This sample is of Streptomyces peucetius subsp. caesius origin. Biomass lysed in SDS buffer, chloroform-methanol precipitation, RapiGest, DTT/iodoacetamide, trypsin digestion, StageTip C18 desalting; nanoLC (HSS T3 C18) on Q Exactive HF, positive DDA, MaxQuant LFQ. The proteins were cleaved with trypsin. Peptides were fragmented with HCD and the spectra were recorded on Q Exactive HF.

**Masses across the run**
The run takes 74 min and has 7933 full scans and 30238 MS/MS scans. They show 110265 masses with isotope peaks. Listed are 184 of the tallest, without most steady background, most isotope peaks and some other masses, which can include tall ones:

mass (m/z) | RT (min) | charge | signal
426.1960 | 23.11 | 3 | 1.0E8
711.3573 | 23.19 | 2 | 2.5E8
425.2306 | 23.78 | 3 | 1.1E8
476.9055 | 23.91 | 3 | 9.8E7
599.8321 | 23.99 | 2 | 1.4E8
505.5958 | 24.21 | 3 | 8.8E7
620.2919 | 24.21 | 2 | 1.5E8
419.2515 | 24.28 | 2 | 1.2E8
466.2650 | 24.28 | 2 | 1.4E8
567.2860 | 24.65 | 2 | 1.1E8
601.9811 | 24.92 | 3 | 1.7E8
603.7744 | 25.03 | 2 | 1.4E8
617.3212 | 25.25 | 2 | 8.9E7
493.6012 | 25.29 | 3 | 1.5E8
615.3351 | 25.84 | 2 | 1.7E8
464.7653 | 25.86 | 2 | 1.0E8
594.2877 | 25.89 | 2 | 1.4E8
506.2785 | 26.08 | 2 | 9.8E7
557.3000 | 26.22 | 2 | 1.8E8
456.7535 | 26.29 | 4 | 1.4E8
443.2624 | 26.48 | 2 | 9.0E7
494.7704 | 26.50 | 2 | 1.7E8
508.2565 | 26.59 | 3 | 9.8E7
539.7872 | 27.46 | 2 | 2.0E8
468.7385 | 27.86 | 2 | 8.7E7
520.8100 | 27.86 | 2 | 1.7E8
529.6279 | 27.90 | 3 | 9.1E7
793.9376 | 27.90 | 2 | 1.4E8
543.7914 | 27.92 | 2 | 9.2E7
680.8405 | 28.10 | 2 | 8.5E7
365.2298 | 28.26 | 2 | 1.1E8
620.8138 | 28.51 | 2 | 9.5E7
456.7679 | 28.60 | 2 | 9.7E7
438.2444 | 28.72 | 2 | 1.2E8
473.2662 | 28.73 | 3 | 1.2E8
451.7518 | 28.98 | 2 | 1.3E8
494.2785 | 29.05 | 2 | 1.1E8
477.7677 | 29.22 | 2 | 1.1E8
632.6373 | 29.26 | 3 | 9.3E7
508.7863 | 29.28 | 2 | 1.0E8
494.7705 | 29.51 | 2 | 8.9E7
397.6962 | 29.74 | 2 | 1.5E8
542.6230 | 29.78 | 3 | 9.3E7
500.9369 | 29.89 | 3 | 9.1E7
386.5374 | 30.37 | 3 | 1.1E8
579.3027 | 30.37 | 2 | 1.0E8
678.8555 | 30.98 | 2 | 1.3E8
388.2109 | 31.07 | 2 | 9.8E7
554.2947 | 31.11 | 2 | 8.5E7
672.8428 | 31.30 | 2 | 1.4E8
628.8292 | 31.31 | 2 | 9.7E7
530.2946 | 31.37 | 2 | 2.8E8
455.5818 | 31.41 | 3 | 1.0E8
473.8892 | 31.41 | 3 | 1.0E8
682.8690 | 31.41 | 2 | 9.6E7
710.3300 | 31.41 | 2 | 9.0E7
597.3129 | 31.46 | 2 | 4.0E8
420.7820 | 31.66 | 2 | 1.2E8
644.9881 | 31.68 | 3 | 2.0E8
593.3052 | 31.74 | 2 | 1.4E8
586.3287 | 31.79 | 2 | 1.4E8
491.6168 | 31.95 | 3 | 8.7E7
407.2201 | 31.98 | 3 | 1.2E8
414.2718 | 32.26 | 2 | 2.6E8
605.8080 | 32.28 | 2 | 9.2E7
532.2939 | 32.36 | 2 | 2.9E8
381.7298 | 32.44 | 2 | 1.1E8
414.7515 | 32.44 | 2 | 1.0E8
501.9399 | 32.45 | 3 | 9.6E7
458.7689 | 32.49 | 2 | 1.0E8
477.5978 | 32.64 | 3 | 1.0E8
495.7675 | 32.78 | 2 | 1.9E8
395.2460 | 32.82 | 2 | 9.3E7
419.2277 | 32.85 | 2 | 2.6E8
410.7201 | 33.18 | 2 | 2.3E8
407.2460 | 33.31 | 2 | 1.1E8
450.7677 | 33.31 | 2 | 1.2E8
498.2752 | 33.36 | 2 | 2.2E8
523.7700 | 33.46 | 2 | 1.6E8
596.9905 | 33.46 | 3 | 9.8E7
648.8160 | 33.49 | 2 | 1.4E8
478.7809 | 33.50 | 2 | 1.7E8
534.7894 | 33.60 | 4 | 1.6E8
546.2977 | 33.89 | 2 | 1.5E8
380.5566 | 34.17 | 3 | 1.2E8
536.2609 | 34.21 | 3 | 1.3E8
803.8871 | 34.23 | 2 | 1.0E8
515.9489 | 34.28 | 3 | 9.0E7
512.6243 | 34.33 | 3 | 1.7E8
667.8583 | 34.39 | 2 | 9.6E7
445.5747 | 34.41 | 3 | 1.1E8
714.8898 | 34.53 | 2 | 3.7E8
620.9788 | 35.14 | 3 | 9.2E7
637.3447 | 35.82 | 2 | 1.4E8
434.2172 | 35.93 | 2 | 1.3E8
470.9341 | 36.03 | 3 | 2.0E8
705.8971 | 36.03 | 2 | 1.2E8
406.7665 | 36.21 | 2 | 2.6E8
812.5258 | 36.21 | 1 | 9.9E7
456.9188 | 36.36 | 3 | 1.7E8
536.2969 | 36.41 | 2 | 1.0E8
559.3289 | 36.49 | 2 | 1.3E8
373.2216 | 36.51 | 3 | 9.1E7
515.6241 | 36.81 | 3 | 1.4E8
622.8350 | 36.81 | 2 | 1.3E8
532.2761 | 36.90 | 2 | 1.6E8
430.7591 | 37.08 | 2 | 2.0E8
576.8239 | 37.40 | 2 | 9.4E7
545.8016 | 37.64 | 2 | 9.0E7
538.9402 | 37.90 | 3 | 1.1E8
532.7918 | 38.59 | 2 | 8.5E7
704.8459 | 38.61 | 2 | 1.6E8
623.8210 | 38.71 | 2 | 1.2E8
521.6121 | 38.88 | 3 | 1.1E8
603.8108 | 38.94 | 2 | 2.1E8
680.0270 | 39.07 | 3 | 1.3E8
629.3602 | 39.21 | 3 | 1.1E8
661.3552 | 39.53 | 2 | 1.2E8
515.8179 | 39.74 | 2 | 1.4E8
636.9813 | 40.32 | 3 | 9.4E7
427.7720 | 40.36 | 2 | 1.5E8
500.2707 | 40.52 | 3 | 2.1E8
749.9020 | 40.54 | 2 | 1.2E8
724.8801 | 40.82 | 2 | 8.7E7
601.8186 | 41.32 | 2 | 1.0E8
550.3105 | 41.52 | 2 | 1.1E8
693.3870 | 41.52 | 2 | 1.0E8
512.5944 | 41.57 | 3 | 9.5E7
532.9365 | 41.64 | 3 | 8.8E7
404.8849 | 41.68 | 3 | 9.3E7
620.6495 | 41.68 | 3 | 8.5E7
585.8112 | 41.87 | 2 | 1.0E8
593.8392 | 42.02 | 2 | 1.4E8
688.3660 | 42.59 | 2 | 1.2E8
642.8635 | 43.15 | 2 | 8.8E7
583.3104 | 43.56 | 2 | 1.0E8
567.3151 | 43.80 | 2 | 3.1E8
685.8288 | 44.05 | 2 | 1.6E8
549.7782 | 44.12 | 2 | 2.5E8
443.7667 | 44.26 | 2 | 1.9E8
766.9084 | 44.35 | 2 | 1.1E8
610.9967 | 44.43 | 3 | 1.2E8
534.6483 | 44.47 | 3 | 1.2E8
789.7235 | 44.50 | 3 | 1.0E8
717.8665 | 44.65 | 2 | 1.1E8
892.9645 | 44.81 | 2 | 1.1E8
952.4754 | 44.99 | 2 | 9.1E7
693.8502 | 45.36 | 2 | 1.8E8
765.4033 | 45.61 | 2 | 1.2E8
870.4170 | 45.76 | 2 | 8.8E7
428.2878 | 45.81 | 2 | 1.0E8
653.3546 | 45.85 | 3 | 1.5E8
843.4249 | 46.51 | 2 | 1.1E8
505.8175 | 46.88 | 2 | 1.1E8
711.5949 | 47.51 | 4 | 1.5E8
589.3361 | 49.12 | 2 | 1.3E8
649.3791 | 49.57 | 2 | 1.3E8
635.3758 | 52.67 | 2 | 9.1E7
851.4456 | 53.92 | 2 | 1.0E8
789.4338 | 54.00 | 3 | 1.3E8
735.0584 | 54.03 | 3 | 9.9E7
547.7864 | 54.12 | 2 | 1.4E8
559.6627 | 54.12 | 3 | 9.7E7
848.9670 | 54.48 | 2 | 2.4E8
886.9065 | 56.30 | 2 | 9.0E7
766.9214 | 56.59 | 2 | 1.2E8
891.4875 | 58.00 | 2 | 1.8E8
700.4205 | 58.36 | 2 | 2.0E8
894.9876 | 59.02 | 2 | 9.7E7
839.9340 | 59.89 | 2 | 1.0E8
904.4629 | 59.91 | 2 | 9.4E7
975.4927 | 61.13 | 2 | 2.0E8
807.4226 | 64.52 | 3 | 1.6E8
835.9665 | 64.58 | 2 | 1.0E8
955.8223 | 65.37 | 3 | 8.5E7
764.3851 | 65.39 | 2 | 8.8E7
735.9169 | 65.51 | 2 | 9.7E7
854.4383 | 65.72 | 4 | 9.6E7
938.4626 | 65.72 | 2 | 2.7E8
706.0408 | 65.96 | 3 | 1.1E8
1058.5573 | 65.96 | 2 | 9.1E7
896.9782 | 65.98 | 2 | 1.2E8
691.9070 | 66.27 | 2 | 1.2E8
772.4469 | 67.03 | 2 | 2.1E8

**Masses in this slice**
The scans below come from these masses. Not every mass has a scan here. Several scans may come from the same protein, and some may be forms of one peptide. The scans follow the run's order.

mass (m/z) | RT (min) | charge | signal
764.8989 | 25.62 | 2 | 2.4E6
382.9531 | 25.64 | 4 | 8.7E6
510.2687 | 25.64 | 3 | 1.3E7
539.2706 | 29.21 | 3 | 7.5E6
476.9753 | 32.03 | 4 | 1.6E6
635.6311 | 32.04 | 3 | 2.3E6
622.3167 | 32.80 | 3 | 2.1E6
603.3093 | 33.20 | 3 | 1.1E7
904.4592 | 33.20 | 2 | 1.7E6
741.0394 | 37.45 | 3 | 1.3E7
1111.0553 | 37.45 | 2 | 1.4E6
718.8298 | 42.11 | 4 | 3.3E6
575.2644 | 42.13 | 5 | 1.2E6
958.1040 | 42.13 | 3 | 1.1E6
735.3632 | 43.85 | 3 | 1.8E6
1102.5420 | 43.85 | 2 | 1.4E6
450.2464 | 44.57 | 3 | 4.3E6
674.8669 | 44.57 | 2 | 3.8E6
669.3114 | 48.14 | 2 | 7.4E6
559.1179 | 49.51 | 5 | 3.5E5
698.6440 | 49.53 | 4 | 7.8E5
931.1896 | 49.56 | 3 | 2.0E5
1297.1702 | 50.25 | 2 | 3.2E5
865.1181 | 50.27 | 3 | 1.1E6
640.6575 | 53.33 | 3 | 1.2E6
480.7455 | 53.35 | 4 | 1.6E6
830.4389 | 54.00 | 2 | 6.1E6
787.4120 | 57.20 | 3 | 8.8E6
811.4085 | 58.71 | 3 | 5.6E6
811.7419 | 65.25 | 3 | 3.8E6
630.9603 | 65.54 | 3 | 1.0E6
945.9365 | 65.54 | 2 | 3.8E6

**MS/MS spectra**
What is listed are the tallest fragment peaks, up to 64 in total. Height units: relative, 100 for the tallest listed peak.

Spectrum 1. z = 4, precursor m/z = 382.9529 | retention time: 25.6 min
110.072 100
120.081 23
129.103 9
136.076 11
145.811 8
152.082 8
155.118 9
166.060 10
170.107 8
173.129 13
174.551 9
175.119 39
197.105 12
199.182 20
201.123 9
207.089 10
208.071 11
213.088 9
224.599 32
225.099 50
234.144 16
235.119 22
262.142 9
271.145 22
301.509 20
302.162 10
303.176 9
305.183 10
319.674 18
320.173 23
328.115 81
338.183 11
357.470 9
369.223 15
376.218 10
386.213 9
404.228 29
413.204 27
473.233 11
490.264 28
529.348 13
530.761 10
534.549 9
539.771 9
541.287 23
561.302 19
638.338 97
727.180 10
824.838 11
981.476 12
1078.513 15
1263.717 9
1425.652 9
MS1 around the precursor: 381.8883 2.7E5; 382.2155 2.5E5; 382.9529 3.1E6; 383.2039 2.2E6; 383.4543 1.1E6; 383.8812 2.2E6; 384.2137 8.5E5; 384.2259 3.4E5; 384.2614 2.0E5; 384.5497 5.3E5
Shortlist: {"LLSHPDDIPHTQR": 0.99}
Fragment ions: [(175.12, "y1"), (303.18, "y2"), (404.23, "y3"), (541.29, "y4"), (271.15, "y4 2+"), (638.34, "y5"), (319.67, "y5 2+"), (376.22, "y6 2+"), (981.48, "y8"), (1078.51, "y9"), (539.77, "y9 2+"), (386.21, "y3-H2O"), (262.14, "y4-H2O 2+"), (530.76, "y9-H2O 2+"), (199.18, "a2"), (173.13, "internal-LS-CO"), (197.11, "internal-SH-CO"), (201.12, "internal-LS"), (207.09, "internal-SH-H2O"), (213.09, "internal-PD"), (225.10, "internal-SH"), (235.12, "internal-HP"), (320.17, "internal-LSH-H2O"), (328.12, "internal-PDD"), (338.18, "internal-LSH"), (110.07, "imm. H")]

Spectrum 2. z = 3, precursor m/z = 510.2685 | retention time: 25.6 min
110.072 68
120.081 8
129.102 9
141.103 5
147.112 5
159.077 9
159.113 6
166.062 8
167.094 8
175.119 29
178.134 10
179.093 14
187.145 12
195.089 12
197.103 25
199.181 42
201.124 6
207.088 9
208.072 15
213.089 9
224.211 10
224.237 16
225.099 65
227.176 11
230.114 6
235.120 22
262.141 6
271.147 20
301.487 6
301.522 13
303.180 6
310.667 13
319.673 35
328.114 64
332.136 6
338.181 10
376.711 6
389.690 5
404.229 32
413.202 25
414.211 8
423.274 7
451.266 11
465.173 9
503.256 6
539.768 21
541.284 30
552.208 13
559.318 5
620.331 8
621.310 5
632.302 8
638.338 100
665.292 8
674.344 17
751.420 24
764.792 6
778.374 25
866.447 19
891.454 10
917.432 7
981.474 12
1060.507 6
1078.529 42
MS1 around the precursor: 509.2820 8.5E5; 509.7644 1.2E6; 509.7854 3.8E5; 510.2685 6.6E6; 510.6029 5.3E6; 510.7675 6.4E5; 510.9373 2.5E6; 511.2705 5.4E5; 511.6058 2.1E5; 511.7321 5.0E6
The same neutral mass as scan 1, in a different charge state and at about the same time. The peaks in common include that scan's y3, y4, y4 2+, y5, y5 2+, y8, y9 and y9 2+.
Shortlist: {"LLSHPDDIPHTQR": 0.99}
Fragment ions: [(175.12, "y1"), (303.18, "y2"), (404.23, "y3"), (541.28, "y4"), (271.15, "y4 2+"), (638.34, "y5"), (319.67, "y5 2+"), (751.42, "y6"), (866.45, "y7"), (981.47, "y8"), (1078.53, "y9"), (539.77, "y9 2+"), (227.18, "b2"), (451.27, "b4"), (778.37, "b7"), (389.69, "b7 2+"), (891.45, "b8"), (262.14, "y4-H2O 2+"), (620.33, "y5-H2O"), (621.31, "y5-NH3"), (310.67, "y5-H2O 2+"), (199.18, "a2"), (423.27, "a4"), (197.10, "internal-SH-CO"), (201.12, "internal-LS"), (207.09, "internal-SH-H2O"), (213.09, "internal-PD"), (225.10, "internal-SH"), (230.11, "internal-TQ"), (235.12, "internal-HP"), (328.11, "internal-PDD"), (338.18, "internal-LSH"), (465.17, "internal-HPDD"), (110.07, "imm. H")]

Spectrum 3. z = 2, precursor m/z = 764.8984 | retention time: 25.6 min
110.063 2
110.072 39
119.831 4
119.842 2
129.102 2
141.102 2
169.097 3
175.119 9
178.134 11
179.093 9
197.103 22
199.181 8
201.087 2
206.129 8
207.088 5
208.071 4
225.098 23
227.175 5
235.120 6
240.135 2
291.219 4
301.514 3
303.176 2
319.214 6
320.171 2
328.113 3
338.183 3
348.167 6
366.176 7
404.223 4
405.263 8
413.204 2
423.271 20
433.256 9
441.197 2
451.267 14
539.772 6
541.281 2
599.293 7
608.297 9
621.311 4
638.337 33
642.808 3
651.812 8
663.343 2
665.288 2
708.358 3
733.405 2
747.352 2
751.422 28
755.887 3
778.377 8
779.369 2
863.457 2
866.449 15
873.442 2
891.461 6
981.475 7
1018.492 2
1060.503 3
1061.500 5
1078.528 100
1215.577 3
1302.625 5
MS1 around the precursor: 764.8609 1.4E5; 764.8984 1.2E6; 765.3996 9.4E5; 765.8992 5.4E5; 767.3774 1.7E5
The same neutral mass as scan 1, in a different charge state and at about the same time. Recurring here: that scan's y1, y2, y3, y4, y5, y8, y9 and y9 2+.
Shortlist: {"LLSHPDDIPHTQR": 0.99}
Fragment ions: [(175.12, "y1"), (303.18, "y2"), (404.22, "y3"), (541.28, "y4"), (638.34, "y5"), (751.42, "y6"), (866.45, "y7"), (981.48, "y8"), (1078.53, "y9"), (539.77, "y9 2+"), (1215.58, "y10"), (608.30, "y10 2+"), (1302.63, "y11"), (651.81, "y11 2+"), (708.36, "y12 2+"), (227.18, "b2"), (451.27, "b4"), (663.34, "b6"), (778.38, "b7"), (891.46, "b8"), (621.31, "y5-NH3"), (733.41, "y6-H2O"), (1060.50, "y9-H2O"), (1061.50, "y9-NH3"), (599.29, "y10-H2O 2+"), (642.81, "y11-H2O 2+"), (433.26, "b4-H2O"), (873.44, "b8-H2O"), (199.18, "a2"), (423.27, "a4"), (863.46, "a8"), (755.89, "prec-H2O 2+"), (197.10, "internal-SH-CO"), (207.09, "internal-SH-H2O"), (225.10, "internal-SH"), (235.12, "internal-HP"), (320.17, "internal-LSH-H2O"), (328.11, "internal-PDD"), (338.18, "internal-LSH"), (441.20, "internal-PDDI"), (110.07, "imm. H")]

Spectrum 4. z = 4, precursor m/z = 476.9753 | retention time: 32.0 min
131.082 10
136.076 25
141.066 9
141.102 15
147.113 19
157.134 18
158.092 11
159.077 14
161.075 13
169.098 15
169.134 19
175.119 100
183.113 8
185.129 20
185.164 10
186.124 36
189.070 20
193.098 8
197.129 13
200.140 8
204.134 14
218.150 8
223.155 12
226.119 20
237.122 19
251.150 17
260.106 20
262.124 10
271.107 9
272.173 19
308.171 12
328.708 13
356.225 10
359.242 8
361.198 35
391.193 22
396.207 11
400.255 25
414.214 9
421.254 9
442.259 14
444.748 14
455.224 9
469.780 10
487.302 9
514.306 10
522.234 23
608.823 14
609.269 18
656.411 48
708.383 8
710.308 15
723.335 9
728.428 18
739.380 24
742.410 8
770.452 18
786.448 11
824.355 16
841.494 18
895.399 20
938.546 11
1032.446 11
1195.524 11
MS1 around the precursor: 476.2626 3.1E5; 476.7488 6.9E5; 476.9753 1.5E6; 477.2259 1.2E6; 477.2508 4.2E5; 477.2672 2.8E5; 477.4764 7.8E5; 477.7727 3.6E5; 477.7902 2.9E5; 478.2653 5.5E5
Shortlist: {"TGMAVHLYHANTSMTDR": 0.99}
Source protein: Homogentisate 1,2-dioxygenase (hmgA, A0ABY6I5Z8)
Fragment ions: [(175.12, "y1"), (391.19, "y3"), (522.23, "y4"), (609.27, "y5"), (710.31, "y6"), (824.36, "y7"), (895.40, "y8"), (1032.45, "y9"), (1195.52, "y10"), (723.34, "y12 2+"), (159.08, "b2"), (158.09, "y1-NH3"), (141.07, "b2-H2O"), (131.08, "a2"), (262.12, "a3"), (260.11, "internal-GMA"), (308.17, "internal-AVH"), (414.21, "internal-HLY"), (421.25, "internal-AVHL"), (136.08, "imm. Y")]

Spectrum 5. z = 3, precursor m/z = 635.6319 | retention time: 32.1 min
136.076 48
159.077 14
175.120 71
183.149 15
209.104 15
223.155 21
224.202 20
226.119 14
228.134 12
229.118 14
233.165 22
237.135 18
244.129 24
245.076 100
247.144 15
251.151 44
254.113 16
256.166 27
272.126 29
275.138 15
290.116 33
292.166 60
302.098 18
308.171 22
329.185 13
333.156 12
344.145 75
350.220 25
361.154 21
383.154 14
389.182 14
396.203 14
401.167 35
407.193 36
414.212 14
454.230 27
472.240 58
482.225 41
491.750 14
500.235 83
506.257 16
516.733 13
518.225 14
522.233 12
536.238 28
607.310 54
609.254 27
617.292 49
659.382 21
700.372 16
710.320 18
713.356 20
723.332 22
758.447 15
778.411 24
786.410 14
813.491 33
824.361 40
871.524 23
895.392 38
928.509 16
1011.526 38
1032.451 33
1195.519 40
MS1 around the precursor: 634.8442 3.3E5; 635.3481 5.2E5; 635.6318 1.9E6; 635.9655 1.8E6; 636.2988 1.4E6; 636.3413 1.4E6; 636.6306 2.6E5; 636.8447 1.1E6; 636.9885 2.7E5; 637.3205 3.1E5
Same neutral mass as scan 4, in a different charge state and at about the same time. The peaks in common include scan 4's y1, y4, y6, y7, y8, y9, y10 and y12 2+.
Shortlist: {"TGMAVHLYHANTSMTDR": 0.99}
Source protein: Homogentisate 1,2-dioxygenase (hmgA, A0ABY6I5Z8)
Fragment ions: [(175.12, "y1"), (522.23, "y4"), (710.32, "y6"), (824.36, "y7"), (895.39, "y8"), (1032.45, "y9"), (516.73, "y9 2+"), (1195.52, "y10"), (723.33, "y12 2+"), (159.08, "b2"), (290.12, "b3"), (361.15, "b4"), (308.17, "internal-AVH"), (350.22, "internal-VHL"), (414.21, "internal-HLY"), (136.08, "imm. Y")]

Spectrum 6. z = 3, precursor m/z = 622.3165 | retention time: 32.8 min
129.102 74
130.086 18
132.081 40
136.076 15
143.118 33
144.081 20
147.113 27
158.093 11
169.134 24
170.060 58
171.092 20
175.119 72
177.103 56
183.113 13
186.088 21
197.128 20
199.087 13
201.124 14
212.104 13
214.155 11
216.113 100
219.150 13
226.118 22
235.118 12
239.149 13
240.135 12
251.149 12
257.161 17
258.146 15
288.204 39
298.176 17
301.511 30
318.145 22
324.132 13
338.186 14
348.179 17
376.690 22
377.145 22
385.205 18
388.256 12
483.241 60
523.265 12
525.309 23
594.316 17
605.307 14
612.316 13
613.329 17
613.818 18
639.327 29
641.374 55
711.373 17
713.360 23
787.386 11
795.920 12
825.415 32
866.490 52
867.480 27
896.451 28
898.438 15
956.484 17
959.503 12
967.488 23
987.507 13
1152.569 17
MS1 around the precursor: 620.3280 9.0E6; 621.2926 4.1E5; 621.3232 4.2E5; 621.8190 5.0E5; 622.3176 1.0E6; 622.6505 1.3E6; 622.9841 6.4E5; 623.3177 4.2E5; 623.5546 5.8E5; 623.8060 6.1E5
Shortlist: {"[Carbamidomethyl]-WPVTATGQAANADHLQK": 0.65, "another sequence or form": 0.35}
Source protein: Homogentisate 1,2-dioxygenase (hmgA, A0ABY6I5Z8), if the peptide is right
Fragment ions: [(147.11, "y1"), (388.26, "y3"), (525.31, "y4"), (711.37, "y6"), (825.42, "y7"), (896.45, "y8"), (967.49, "y9"), (1152.57, "y11"), (612.32, "b5"), (713.36, "b6"), (898.44, "b8"), (129.10, "y1-H2O"), (130.09, "y1-NH3"), (257.16, "y2-H2O"), (258.15, "y2-NH3"), (523.27, "b4-H2O"), (216.11, "a1"), (298.18, "internal-PVT")]

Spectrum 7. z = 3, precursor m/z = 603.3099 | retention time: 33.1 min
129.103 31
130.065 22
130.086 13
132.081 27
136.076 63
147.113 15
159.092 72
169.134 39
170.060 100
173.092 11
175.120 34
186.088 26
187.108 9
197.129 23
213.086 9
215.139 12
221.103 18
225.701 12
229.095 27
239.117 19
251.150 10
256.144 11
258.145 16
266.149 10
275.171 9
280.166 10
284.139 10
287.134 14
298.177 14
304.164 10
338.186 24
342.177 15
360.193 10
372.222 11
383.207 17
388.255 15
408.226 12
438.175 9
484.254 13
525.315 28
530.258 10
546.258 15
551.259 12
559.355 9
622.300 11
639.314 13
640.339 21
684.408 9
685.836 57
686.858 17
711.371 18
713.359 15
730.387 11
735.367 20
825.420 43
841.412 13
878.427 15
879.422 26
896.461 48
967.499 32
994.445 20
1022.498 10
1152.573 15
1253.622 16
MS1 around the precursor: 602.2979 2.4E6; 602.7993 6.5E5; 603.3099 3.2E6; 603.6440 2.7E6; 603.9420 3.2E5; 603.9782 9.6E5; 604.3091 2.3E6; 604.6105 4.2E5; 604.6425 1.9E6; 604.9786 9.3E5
Shortlist: {"WPVTATGQAANADHLQK": 0.99}
Source protein: Homogentisate 1,2-dioxygenase (hmgA, A0ABY6I5Z8)
Fragment ions: [(147.11, "y1"), (275.17, "y2"), (388.26, "y3"), (525.32, "y4"), (640.34, "y5"), (711.37, "y6"), (825.42, "y7"), (896.46, "y8"), (967.50, "y9"), (1152.57, "y11"), (1253.62, "y12"), (284.14, "b2"), (383.21, "b3"), (484.25, "b4"), (713.36, "b7"), (841.41, "b8"), (129.10, "y1-H2O"), (130.09, "y1-NH3"), (258.15, "y2-NH3"), (879.42, "y8-NH3"), (256.14, "a2"), (280.17, "internal-PVT-H2O"), (287.13, "internal-TGQ"), (298.18, "internal-PVT"), (438.18, "internal-NADH"), (159.09, "imm. W")]

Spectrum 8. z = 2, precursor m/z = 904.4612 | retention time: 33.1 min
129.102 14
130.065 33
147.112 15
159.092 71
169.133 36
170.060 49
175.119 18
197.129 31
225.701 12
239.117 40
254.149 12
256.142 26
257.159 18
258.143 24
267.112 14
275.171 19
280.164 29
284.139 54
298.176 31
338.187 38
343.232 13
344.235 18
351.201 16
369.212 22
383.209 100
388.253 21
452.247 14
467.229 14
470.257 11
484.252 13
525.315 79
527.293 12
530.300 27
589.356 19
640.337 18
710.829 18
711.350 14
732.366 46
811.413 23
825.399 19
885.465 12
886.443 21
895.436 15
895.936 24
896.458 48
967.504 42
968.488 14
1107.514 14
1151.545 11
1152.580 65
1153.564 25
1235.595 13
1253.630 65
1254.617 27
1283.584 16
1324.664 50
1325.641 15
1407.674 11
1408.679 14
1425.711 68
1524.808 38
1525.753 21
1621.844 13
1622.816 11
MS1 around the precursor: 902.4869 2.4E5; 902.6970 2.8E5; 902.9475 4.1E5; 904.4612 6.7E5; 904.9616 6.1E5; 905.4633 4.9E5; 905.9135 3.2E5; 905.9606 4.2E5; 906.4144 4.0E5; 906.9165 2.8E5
Same neutral mass as scan 7, in a different charge state and at about the same time. Shared peaks include scan 7's y2, y3, y4, y5, y8, y9, y11 and y12.
Shortlist: {"WPVTATGQAANADHLQK": 0.99}
Source protein: Homogentisate 1,2-dioxygenase (hmgA, A0ABY6I5Z8)
Fragment ions: [(147.11, "y1"), (275.17, "y2"), (388.25, "y3"), (525.32, "y4"), (640.34, "y5"), (896.46, "y8"), (967.50, "y9"), (1152.58, "y11"), (1253.63, "y12"), (1324.66, "y13"), (1425.71, "y14"), (1621.84, "y16"), (811.41, "y16 2+"), (284.14, "b2"), (383.21, "b3"), (484.25, "b4"), (1283.58, "b13"), (710.83, "b14 2+"), (129.10, "y1-H2O"), (257.16, "y2-H2O"), (258.14, "y2-NH3"), (1235.60, "y12-H2O"), (1407.67, "y14-H2O"), (1408.68, "y14-NH3"), (1151.55, "b12-NH3"), (256.14, "a2"), (895.44, "prec-H2O 2+"), (895.94, "prec-NH3 2+"), (169.13, "internal-PV-CO"), (197.13, "internal-PV"), (280.16, "internal-PVT-H2O"), (298.18, "internal-PVT"), (369.21, "internal-PVTA"), (470.26, "internal-PVTAT"), (159.09, "imm. W")]

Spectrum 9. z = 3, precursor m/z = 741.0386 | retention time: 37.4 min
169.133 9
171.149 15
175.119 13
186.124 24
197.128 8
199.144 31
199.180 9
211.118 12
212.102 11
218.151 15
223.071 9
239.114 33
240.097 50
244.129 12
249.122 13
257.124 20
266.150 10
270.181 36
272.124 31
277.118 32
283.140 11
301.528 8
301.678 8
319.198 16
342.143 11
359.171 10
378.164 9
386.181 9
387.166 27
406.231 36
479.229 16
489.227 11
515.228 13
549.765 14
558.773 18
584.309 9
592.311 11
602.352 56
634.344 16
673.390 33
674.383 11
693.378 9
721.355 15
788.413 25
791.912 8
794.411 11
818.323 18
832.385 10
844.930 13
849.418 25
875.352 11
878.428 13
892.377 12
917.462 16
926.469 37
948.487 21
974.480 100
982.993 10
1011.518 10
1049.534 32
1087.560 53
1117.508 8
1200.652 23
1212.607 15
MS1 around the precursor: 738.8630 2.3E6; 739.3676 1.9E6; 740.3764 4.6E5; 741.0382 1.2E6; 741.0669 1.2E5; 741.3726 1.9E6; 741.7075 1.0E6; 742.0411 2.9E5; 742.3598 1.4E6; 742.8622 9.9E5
Shortlist: {"QQFETSDGKLLGEDAPVSTAK": 0.99}
Fragment ions: [(218.15, "y2"), (319.20, "y3"), (406.23, "y4"), (602.35, "y6"), (301.68, "y6 2+"), (673.39, "y7"), (788.41, "y8"), (917.46, "y9"), (974.48, "y10"), (1087.56, "y11"), (1200.65, "y12"), (693.38, "y14 2+"), (794.41, "y16 2+"), (844.93, "y17 2+"), (982.99, "y19 2+"), (257.12, "b2"), (479.23, "y10-NH3 2+"), (592.31, "y12-NH3 2+"), (239.11, "b2-H2O"), (240.10, "b2-NH3"), (386.18, "b3-H2O"), (387.17, "b3-NH3"), (515.23, "b4-H2O"), (818.32, "b7-H2O"), (875.35, "b8-H2O"), (1117.51, "b10-NH3"), (558.77, "b10-H2O 2+"), (169.13, "internal-PV-CO"), (186.12, "internal-GK"), (197.13, "internal-PV"), (249.12, "internal-FE-CO"), (277.12, "internal-FE"), (378.16, "internal-FET")]

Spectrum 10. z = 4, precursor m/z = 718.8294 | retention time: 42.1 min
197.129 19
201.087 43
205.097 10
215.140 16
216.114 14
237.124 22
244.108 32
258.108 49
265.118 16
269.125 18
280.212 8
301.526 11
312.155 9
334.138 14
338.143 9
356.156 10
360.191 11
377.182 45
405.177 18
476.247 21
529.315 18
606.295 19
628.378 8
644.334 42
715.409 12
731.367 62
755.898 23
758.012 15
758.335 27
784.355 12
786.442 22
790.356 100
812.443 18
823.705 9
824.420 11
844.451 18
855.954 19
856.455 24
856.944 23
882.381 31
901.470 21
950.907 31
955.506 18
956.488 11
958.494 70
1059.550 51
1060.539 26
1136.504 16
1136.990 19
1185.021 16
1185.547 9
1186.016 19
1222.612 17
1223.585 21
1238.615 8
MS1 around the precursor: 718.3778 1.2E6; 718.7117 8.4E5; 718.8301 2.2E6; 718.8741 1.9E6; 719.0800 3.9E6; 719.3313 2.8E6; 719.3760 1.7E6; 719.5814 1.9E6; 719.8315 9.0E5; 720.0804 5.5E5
Shortlist: {"AEGFVPGGGSLHNMMSAHGPDRETFDR": 0.90}
Source protein: Homogentisate 1,2-dioxygenase (hmgA, A0ABY6I5Z8)
Fragment ions: [(882.38, "y15 2+"), (950.91, "y16 2+"), (1136.50, "y21 2+"), (758.01, "y21 3+"), (1185.02, "y22 2+"), (790.36, "y22 3+"), (201.09, "b2"), (258.11, "b3"), (405.18, "b4"), (1223.59, "b13"), (377.18, "a4"), (269.13, "internal-PGGG"), (334.14, "internal-EGF"), (356.16, "internal-PGGGS")]

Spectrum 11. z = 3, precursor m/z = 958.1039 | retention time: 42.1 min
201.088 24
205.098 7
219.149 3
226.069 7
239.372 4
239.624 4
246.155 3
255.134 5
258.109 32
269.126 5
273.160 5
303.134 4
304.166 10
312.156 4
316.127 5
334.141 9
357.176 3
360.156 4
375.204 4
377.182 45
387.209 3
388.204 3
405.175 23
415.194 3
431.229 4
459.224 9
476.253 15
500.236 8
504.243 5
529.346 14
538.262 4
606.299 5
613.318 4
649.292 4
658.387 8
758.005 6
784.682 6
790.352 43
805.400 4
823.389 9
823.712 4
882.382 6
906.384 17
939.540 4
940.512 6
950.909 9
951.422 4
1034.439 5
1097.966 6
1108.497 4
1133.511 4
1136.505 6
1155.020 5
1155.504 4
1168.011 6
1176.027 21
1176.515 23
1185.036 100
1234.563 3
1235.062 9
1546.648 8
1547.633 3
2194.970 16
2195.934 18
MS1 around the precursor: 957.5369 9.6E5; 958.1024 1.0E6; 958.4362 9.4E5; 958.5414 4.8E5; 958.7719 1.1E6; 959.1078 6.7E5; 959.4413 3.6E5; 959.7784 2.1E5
Same neutral mass as scan 10, in a different charge state and at about the same time. Recurring here: scan 10's b2, b3, b4, y15 2+, y16 2+, y21 2+ and y22 2+.
Shortlist: {"AEGFVPGGGSLHNMMSAHGPDRETFDR": 0.90}
Source protein: Homogentisate 1,2-dioxygenase (hmgA, A0ABY6I5Z8)
Fragment ions: [(538.26, "y4"), (823.39, "y6"), (882.38, "y15 2+"), (950.91, "y16 2+"), (1136.51, "y21 2+"), (1185.04, "y22 2+"), (1234.56, "y23 2+"), (201.09, "b2"), (258.11, "b3"), (405.18, "b4"), (504.24, "b5"), (1168.01, "b23 2+"), (649.29, "y5-H2O"), (805.40, "y6-H2O"), (1176.03, "y22-H2O 2+"), (1176.52, "y22-NH3 2+"), (377.18, "a4"), (476.25, "a5"), (205.10, "internal-GF"), (269.13, "internal-PGGG"), (304.17, "internal-GFV"), (316.13, "internal-EGF-H2O"), (334.14, "internal-EGF"), (1235.06, "y23 2+ isotope")]

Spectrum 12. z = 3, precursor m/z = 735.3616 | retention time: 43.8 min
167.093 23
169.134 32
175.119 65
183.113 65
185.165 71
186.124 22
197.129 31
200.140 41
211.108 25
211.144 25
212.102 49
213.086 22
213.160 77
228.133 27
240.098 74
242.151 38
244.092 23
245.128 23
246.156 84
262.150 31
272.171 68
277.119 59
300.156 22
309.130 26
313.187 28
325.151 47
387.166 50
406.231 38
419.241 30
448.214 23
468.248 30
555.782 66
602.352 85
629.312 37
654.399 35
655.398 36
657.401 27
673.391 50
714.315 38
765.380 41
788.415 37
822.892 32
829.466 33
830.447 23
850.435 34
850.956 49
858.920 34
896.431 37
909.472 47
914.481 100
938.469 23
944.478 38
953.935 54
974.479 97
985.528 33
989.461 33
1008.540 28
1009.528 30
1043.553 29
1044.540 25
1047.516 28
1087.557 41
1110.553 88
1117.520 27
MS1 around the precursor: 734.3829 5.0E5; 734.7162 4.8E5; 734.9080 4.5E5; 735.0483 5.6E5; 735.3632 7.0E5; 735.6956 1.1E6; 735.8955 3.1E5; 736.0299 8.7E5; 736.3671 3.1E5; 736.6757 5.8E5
Compared with scan 9, this peptide measures about 17.03 Da lighter. Recurring here: that scan's y4, y6, y7, y8, y10 and y11. Shifted by that mass: that scan's b2 to 240.10.
Shortlist: {"[Gln->pyro-Glu]-QQFETSDGKLLGEDAPVSTAK": 0.90}
Fragment ions: [(406.23, "y4"), (602.35, "y6"), (673.39, "y7"), (788.42, "y8"), (974.48, "y10"), (1087.56, "y11"), (909.47, "y18 2+"), (240.10, "b2"), (387.17, "b3"), (1117.52, "b10"), (200.14, "y2-H2O"), (212.10, "a2"), (300.16, "internal-LGE")]

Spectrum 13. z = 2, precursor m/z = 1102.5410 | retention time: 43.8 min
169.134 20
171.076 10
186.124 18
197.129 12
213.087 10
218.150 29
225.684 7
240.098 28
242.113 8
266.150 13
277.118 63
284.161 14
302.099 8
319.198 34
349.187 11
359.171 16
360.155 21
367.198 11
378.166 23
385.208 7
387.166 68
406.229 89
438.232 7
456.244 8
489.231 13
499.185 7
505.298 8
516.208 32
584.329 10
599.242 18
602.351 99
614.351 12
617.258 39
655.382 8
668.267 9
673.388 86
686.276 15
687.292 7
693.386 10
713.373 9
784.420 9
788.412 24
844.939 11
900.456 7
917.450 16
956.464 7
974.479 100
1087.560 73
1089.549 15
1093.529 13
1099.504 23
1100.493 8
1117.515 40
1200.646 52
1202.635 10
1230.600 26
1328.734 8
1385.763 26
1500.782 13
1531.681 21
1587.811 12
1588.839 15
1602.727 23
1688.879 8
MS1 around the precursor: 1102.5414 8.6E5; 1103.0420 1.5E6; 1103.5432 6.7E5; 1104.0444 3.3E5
Same neutral mass as scan 12, in a different charge state and at about the same time. Shared peaks include that scan's b3, b10, y4, y6, y7, y8, y10 and y11.
Shortlist: {"[Gln->pyro-Glu]-QQFETSDGKLLGEDAPVSTAK": 0.99}
Fragment ions: [(218.15, "y2"), (319.20, "y3"), (406.23, "y4"), (505.30, "y5"), (602.35, "y6"), (673.39, "y7"), (788.41, "y8"), (917.45, "y9"), (974.48, "y10"), (1087.56, "y11"), (1200.65, "y12"), (1328.73, "y13"), (1385.76, "y14"), (693.39, "y14 2+"), (1500.78, "y15"), (1587.81, "y16"), (1688.88, "y17"), (844.94, "y17 2+"), (240.10, "b2"), (387.17, "b3"), (516.21, "b4"), (617.26, "b5"), (1117.52, "b10"), (1230.60, "b11"), (1531.68, "b14"), (1602.73, "b15"), (655.38, "y7-H2O"), (956.46, "y10-H2O"), (900.46, "y18-H2O 2+"), (499.19, "b4-NH3"), (599.24, "b5-H2O"), (686.28, "b6-H2O"), (1099.50, "b10-H2O"), (1100.49, "b10-NH3"), (359.17, "a3"), (1093.53, "prec-H2O 2+"), (169.13, "internal-PV-CO"), (186.12, "internal-GK"), (197.13, "internal-PV"), (266.15, "internal-PVS-H2O"), (277.12, "internal-FE"), (284.16, "internal-PVS"), (302.10, "internal-GED"), (360.16, "internal-FET-H2O"), (378.17, "internal-FET"), (385.21, "internal-PVST"), (456.24, "internal-PVSTA")]

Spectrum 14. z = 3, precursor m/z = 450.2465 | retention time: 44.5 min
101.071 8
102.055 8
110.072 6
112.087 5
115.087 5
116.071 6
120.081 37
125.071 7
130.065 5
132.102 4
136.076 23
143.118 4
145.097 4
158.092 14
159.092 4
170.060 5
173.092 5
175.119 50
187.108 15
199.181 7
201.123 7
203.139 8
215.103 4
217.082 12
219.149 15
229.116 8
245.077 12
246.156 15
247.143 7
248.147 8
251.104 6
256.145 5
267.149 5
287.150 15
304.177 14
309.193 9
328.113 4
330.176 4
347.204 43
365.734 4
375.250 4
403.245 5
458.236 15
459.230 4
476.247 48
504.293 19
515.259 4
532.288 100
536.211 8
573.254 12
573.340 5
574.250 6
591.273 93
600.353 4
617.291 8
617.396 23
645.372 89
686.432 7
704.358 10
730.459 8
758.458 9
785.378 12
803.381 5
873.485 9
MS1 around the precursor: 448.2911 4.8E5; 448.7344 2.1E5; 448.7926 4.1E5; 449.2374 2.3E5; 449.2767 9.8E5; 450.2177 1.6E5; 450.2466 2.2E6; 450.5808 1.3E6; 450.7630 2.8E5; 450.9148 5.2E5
Shortlist: {"FRVELLDETAR": 0.99}
Source protein: Homogentisate 1,2-dioxygenase (hmgA, A0ABY6I5Z8)
Fragment ions: [(175.12, "y1"), (246.16, "y2"), (347.20, "y3"), (476.25, "y4"), (591.27, "y5"), (704.36, "y6"), (304.18, "b2"), (403.25, "b3"), (532.29, "b4"), (645.37, "b5"), (758.46, "b6"), (873.49, "b7"), (158.09, "y1-NH3"), (330.18, "y3-NH3"), (458.24, "y4-H2O"), (574.25, "y5-NH3"), (287.15, "b2-NH3"), (515.26, "b4-NH3"), (375.25, "a3"), (504.29, "a4"), (730.46, "a6"), (145.10, "internal-TA-CO"), (173.09, "internal-TA"), (201.12, "internal-VE-CO"), (217.08, "internal-DE-CO"), (229.12, "internal-VE"), (245.08, "internal-DE"), (102.06, "imm. E"), (112.09, "imm. R-NH3"), (120.08, "imm. F")]

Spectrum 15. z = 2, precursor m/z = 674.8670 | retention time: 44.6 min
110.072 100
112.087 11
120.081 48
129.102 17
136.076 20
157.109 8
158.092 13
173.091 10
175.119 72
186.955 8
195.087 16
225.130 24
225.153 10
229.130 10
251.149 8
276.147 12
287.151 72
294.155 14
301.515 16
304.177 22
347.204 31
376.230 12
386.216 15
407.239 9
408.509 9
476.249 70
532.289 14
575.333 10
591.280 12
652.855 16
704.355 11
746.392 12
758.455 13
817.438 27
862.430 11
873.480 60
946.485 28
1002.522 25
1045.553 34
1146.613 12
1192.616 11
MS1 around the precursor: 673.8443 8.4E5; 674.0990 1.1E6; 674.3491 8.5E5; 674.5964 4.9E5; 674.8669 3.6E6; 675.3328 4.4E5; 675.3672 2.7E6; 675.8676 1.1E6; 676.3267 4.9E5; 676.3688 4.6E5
Same neutral mass as scan 14, in a different charge state and at about the same time. Recurring here: that scan's b4, b6, b7, y1, y3, y4, y5 and y6.
Shortlist: {"FRVELLDETAR": 0.99}
Source protein: Homogentisate 1,2-dioxygenase (hmgA, A0ABY6I5Z8)
Fragment ions: [(175.12, "y1"), (347.20, "y3"), (476.25, "y4"), (591.28, "y5"), (704.36, "y6"), (817.44, "y7"), (946.49, "y8"), (1045.55, "y9"), (304.18, "b2"), (532.29, "b4"), (758.46, "b6"), (873.48, "b7"), (1002.52, "b8"), (157.11, "y1-H2O"), (158.09, "y1-NH3"), (229.13, "y2-NH3"), (287.15, "b2-NH3"), (386.22, "b3-NH3"), (173.09, "internal-TA"), (112.09, "imm. R-NH3"), (120.08, "imm. F")]

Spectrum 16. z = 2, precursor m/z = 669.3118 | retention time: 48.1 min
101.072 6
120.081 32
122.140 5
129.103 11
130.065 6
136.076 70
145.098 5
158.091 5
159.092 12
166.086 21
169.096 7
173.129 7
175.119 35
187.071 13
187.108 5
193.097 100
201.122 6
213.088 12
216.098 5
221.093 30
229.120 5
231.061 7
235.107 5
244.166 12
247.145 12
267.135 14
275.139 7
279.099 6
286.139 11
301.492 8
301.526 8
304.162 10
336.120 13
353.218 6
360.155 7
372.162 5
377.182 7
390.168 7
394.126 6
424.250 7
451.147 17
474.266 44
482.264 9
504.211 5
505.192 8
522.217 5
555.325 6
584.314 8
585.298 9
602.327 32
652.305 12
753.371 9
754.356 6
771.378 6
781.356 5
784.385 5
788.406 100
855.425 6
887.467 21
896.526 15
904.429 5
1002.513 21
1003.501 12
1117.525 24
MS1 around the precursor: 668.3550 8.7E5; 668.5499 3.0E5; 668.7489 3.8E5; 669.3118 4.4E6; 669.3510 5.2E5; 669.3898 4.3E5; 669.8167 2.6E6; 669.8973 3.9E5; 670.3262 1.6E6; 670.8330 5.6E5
Shortlist: {"GYDDVWQGLER": 0.99}
Source protein: Homogentisate 1,2-dioxygenase (hmgA, A0ABY6I5Z8)
Fragment ions: [(175.12, "y1"), (304.16, "y2"), (474.27, "y4"), (602.33, "y5"), (788.41, "y6"), (887.47, "y7"), (1117.53, "y9"), (221.09, "b2"), (336.12, "b3"), (451.15, "b4"), (158.09, "y1-NH3"), (584.31, "y5-H2O"), (585.30, "y5-NH3"), (771.38, "y6-NH3"), (193.10, "a2"), (231.06, "internal-DD"), (279.10, "internal-YD"), (394.13, "internal-YDD"), (101.07, "imm. Q"), (136.08, "imm. Y"), (159.09, "imm. W")]

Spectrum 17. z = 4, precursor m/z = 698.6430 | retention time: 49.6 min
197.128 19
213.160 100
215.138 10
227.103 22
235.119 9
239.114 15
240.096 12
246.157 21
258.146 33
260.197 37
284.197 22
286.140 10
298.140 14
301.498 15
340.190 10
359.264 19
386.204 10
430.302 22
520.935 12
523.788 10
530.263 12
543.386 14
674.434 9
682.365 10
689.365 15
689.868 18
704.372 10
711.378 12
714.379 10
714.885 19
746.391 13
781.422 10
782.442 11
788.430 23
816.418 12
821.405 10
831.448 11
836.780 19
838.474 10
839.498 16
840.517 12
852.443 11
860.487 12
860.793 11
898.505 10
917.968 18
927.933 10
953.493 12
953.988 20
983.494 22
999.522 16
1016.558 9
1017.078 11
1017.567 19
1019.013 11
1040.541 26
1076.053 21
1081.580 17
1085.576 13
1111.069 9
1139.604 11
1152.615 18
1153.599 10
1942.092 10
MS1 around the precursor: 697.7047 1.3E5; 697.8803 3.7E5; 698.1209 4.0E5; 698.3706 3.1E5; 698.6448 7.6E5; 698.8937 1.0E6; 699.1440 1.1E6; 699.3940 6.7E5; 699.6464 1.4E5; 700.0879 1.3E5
Shortlist: {"VLAPELHTIRPHPGQGASAANMLAVLK": 0.90}
Fragment ions: [(260.20, "y2"), (359.26, "y3"), (430.30, "y4"), (543.39, "y5"), (674.43, "y6"), (1017.57, "y10"), (714.38, "y15 2+"), (831.45, "y17 2+"), (1016.56, "y20 2+"), (836.78, "y24 3+"), (213.16, "b2"), (284.20, "b3"), (298.14, "internal-APE")]

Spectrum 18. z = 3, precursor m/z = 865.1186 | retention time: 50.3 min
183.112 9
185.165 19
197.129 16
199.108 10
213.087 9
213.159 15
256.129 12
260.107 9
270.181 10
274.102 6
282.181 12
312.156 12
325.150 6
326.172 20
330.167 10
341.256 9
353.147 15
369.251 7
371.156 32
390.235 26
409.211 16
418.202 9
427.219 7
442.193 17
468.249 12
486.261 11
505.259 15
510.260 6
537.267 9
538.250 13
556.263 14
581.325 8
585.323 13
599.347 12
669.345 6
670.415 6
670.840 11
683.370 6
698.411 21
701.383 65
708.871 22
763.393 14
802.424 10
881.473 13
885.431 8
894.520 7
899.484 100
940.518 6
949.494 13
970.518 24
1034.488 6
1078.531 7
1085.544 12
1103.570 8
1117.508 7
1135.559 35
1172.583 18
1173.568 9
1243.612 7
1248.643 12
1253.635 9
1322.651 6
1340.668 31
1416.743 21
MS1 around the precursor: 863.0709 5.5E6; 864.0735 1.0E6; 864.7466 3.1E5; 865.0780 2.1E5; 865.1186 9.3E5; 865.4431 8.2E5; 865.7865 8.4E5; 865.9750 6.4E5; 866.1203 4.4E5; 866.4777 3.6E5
Shortlist: {"LVGVSELPVETEPASDAPTPVDGSVK": 0.99}
Fragment ions: [(390.24, "y4"), (505.26, "y5"), (701.38, "y7"), (802.42, "y8"), (899.48, "y9"), (970.52, "y10"), (1085.54, "y11"), (1172.58, "y12"), (1243.61, "y13"), (1340.67, "y14"), (670.84, "y14 2+"), (213.16, "b2"), (270.18, "b3"), (369.25, "b4"), (585.32, "b6"), (698.41, "b7"), (894.52, "b9"), (683.37, "y7-H2O"), (881.47, "y9-H2O"), (1322.65, "y14-H2O"), (185.17, "a2"), (341.26, "a4"), (670.42, "a7"), (197.13, "internal-PV"), (199.11, "internal-PT"), (256.13, "internal-PAS"), (274.10, "internal-ASD"), (312.16, "internal-PVD"), (326.17, "internal-PVE"), (330.17, "internal-SEL"), (371.16, "internal-PASD"), (427.22, "internal-SELP"), (442.19, "internal-PASDA"), (556.26, "internal-PVETE")]

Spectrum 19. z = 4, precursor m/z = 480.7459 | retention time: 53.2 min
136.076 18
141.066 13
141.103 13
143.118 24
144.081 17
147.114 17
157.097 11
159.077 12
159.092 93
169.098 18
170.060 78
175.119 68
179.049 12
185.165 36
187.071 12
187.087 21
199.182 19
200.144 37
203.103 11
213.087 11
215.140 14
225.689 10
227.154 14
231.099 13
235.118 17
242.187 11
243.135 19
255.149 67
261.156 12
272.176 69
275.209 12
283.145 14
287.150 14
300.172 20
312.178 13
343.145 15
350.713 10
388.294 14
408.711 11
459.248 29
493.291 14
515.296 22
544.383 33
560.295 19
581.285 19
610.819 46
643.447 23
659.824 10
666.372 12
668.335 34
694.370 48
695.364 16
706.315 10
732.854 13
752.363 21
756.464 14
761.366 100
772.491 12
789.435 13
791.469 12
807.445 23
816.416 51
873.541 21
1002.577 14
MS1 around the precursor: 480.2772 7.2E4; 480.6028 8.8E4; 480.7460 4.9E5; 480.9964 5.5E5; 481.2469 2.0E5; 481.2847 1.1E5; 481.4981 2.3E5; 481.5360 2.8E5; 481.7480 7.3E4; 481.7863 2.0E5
Shortlist: {"WLVGEDTFRPPYFHR": 0.99}
Source protein: Homogentisate 1,2-dioxygenase (hmgA, A0ABY6I5Z8)
Fragment ions: [(175.12, "y1"), (312.18, "y2"), (459.25, "y3"), (816.42, "y6"), (408.71, "y6 2+"), (560.30, "y8 2+"), (610.82, "y9 2+"), (668.34, "y10 2+"), (732.85, "y11 2+"), (761.37, "y12 2+"), (300.17, "b2"), (659.82, "y10-NH3 2+"), (752.36, "y12-H2O 2+"), (272.18, "a2"), (136.08, "imm. Y"), (159.09, "imm. W")]

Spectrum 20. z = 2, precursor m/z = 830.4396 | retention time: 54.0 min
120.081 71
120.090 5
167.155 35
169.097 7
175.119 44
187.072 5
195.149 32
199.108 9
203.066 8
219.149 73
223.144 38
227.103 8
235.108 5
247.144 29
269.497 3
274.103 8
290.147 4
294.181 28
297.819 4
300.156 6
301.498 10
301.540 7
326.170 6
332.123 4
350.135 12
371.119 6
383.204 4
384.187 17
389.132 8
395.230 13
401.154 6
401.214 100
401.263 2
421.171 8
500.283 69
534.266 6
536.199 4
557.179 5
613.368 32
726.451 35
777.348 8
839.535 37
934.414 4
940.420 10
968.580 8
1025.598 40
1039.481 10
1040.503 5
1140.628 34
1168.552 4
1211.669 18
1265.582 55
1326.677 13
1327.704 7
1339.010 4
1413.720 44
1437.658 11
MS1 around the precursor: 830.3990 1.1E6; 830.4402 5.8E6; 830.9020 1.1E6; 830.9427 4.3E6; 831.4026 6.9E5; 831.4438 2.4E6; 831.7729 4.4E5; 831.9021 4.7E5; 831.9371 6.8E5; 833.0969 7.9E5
Shortlist: {"VFSDADGELLIVPER": 0.90}
Source protein: Homogentisate 1,2-dioxygenase (hmgA, A0ABY6I5Z8)
Fragment ions: [(175.12, "y1"), (401.21, "y3"), (500.28, "y4"), (613.37, "y5"), (726.45, "y6"), (839.54, "y7"), (968.58, "y8"), (1025.60, "y9"), (1140.63, "y10"), (1211.67, "y11"), (1413.72, "y13"), (247.14, "b2"), (934.41, "b9"), (383.20, "y3-H2O"), (384.19, "y3-NH3"), (219.15, "a2"), (187.07, "internal-DA"), (199.11, "internal-PE-CO"), (203.07, "internal-SD"), (227.10, "internal-PE"), (235.11, "internal-FS"), (274.10, "internal-SDA"), (300.16, "internal-GEL"), (326.17, "internal-VPE"), (332.12, "internal-FSD-H2O"), (350.14, "internal-FSD"), (389.13, "internal-SDAD"), (421.17, "internal-FSDA"), (120.08, "imm. F")]

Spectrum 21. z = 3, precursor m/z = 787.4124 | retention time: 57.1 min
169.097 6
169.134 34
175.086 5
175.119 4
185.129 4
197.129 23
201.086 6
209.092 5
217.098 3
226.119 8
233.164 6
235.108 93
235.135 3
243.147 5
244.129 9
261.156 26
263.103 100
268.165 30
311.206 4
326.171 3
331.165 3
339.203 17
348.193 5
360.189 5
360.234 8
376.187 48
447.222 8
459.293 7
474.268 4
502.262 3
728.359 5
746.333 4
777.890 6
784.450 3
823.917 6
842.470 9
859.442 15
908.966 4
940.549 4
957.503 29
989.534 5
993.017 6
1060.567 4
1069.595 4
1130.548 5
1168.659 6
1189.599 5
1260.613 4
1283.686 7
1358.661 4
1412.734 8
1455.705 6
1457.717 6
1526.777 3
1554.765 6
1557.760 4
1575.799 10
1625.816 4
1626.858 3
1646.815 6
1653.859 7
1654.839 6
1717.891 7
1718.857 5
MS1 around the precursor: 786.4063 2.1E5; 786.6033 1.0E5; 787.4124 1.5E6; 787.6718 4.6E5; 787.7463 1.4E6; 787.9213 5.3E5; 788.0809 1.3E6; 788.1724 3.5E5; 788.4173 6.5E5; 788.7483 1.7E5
Shortlist: {"DFLAPVAAYEDVERPVEVVNK": 0.99}
Source protein: Homogentisate 1,2-dioxygenase (hmgA, A0ABY6I5Z8)
Fragment ions: [(261.16, "y2"), (459.29, "y4"), (784.45, "y7"), (940.55, "y8"), (1069.60, "y9"), (1168.66, "y10"), (1283.69, "y11"), (1412.73, "y12"), (1575.80, "y13"), (1646.82, "y14"), (823.92, "y14 2+"), (1717.89, "y15"), (859.44, "y15 2+"), (908.97, "y16 2+"), (957.50, "y17 2+"), (993.02, "y18 2+"), (263.10, "b2"), (376.19, "b3"), (447.22, "b4"), (244.13, "y2-NH3"), (235.11, "a2"), (348.19, "a3"), (169.10, "internal-AP"), (169.13, "internal-PV-CO"), (185.13, "internal-LA"), (197.13, "internal-PV"), (268.17, "internal-APV"), (326.17, "internal-PVE"), (339.20, "internal-APVA"), (502.26, "internal-PVAAY")]

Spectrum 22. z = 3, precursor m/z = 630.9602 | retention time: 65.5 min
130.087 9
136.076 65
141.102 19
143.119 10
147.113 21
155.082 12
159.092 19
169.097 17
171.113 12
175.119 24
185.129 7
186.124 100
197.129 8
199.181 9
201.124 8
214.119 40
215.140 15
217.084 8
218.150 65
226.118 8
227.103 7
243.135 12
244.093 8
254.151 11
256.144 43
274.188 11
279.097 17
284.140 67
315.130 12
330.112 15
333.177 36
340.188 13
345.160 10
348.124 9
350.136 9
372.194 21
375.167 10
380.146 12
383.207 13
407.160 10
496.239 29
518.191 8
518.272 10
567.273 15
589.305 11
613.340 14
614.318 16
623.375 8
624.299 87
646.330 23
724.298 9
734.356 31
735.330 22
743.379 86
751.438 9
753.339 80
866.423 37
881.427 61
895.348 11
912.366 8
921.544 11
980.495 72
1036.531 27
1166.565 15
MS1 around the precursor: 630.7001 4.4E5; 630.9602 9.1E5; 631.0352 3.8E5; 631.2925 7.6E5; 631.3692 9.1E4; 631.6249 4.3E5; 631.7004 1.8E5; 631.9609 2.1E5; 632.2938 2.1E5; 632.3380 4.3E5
Shortlist: {"NVMSEYMGLIEGAYDAK": 0.99}
Source protein: Homogentisate 1,2-dioxygenase (hmgA, A0ABY6I5Z8)
Fragment ions: [(147.11, "y1"), (218.15, "y2"), (333.18, "y3"), (496.24, "y4"), (567.27, "y5"), (284.14, "y5 2+"), (624.30, "y6"), (753.34, "y7"), (866.42, "y8"), (1036.53, "y10"), (214.12, "b2"), (345.16, "b3"), (724.30, "b6"), (912.37, "b8"), (130.09, "y1-NH3"), (201.12, "y2-NH3"), (735.33, "y7-H2O"), (186.12, "a2"), (143.12, "internal-GL-CO"), (171.11, "internal-GL"), (215.14, "internal-IE-CO"), (217.08, "internal-SE"), (243.14, "internal-IE"), (279.10, "internal-YD"), (330.11, "internal-MSE-H2O"), (348.12, "internal-MSE"), (350.14, "internal-AYD"), (380.15, "internal-SEY"), (136.08, "imm. Y")]

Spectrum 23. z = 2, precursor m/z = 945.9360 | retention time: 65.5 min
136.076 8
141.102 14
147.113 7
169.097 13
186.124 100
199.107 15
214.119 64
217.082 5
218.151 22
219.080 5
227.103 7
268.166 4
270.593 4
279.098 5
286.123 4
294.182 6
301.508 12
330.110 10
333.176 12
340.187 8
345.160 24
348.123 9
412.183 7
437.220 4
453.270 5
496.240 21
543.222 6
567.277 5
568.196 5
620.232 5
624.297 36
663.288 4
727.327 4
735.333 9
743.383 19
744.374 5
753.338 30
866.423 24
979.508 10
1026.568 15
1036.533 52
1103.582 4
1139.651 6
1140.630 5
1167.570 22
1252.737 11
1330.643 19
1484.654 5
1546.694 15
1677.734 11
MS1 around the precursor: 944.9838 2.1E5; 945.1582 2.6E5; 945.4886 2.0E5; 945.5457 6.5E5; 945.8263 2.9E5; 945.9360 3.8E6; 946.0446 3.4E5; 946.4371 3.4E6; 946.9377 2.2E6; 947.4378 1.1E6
Same neutral mass as scan 22, in a different charge state and at about the same time. The peaks in common include that scan's y2, y3, y4, y5, y6, y7, y8 and y10.
Shortlist: {"NVMSEYMGLIEGAYDAK": 0.99}
Source protein: Homogentisate 1,2-dioxygenase (hmgA, A0ABY6I5Z8)
Fragment ions: [(147.11, "y1"), (218.15, "y2"), (333.18, "y3"), (496.24, "y4"), (567.28, "y5"), (624.30, "y6"), (753.34, "y7"), (866.42, "y8"), (979.51, "y9"), (1036.53, "y10"), (1167.57, "y11"), (1330.64, "y12"), (1546.69, "y14"), (1677.73, "y15"), (214.12, "b2"), (345.16, "b3"), (735.33, "y7-H2O"), (543.22, "b5-H2O"), (186.12, "a2"), (217.08, "internal-SE"), (219.08, "internal-MS"), (279.10, "internal-YD"), (330.11, "internal-MSE-H2O"), (348.12, "internal-MSE"), (136.08, "imm. Y")]

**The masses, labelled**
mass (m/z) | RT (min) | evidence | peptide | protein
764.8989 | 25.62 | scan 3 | LLSHPDDIPHTQR | -
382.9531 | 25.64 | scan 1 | LLSHPDDIPHTQR | -
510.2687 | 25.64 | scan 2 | LLSHPDDIPHTQR | -
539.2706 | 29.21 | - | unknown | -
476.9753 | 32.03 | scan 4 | TGMAVHLYHANTSMTDR | hmgA
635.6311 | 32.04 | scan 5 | TGMAVHLYHANTSMTDR | hmgA
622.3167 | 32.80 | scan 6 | [Carbamidomethyl]-WPVTATGQAANADHLQK (uncertain) | hmgA, if the peptide is right
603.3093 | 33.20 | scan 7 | WPVTATGQAANADHLQK | hmgA
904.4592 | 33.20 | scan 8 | WPVTATGQAANADHLQK | hmgA
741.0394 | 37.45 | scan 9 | QQFETSDGKLLGEDAPVSTAK | -
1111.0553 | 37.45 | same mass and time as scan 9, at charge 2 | QQFETSDGKLLGEDAPVSTAK | -
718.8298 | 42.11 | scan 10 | AEGFVPGGGSLHNMMSAHGPDRETFDR | hmgA
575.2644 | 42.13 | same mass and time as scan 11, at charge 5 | AEGFVPGGGSLHNMMSAHGPDRETFDR | hmgA
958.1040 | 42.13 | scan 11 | AEGFVPGGGSLHNMMSAHGPDRETFDR | hmgA
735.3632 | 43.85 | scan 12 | [Gln->pyro-Glu]-QQFETSDGKLLGEDAPVSTAK | -
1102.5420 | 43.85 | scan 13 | [Gln->pyro-Glu]-QQFETSDGKLLGEDAPVSTAK | -
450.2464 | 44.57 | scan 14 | FRVELLDETAR | hmgA
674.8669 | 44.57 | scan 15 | FRVELLDETAR | hmgA
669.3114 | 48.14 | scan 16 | GYDDVWQGLER | hmgA
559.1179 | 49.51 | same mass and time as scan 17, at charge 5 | VLAPELHTIRPHPGQGASAANMLAVLK | -
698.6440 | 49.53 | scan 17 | VLAPELHTIRPHPGQGASAANMLAVLK | -
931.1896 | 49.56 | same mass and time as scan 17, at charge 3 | VLAPELHTIRPHPGQGASAANMLAVLK | -
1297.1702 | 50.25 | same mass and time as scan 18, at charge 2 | LVGVSELPVETEPASDAPTPVDGSVK | -
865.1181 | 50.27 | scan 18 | LVGVSELPVETEPASDAPTPVDGSVK | -
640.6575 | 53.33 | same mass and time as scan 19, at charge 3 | WLVGEDTFRPPYFHR | hmgA
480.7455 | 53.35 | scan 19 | WLVGEDTFRPPYFHR | hmgA
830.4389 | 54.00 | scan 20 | VFSDADGELLIVPER | hmgA
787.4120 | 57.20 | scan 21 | DFLAPVAAYEDVERPVEVVNK | hmgA
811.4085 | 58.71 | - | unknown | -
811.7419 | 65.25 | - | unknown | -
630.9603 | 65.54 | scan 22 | NVMSEYMGLIEGAYDAK | hmgA
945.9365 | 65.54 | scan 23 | NVMSEYMGLIEGAYDAK | hmgA

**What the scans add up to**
- Scans 4, 5, 7, 8, 10, 11, 14, 15, 16, 19, 20, 21, 22 and 23: 9 peptides of Homogentisate 1,2-dioxygenase (hmgA, A0ABY6I5Z8). These scans cover residues 138-169, 197-207, 236-256, 330-388 and 411-438 of its 442 residues. Scan 6 may belong here too.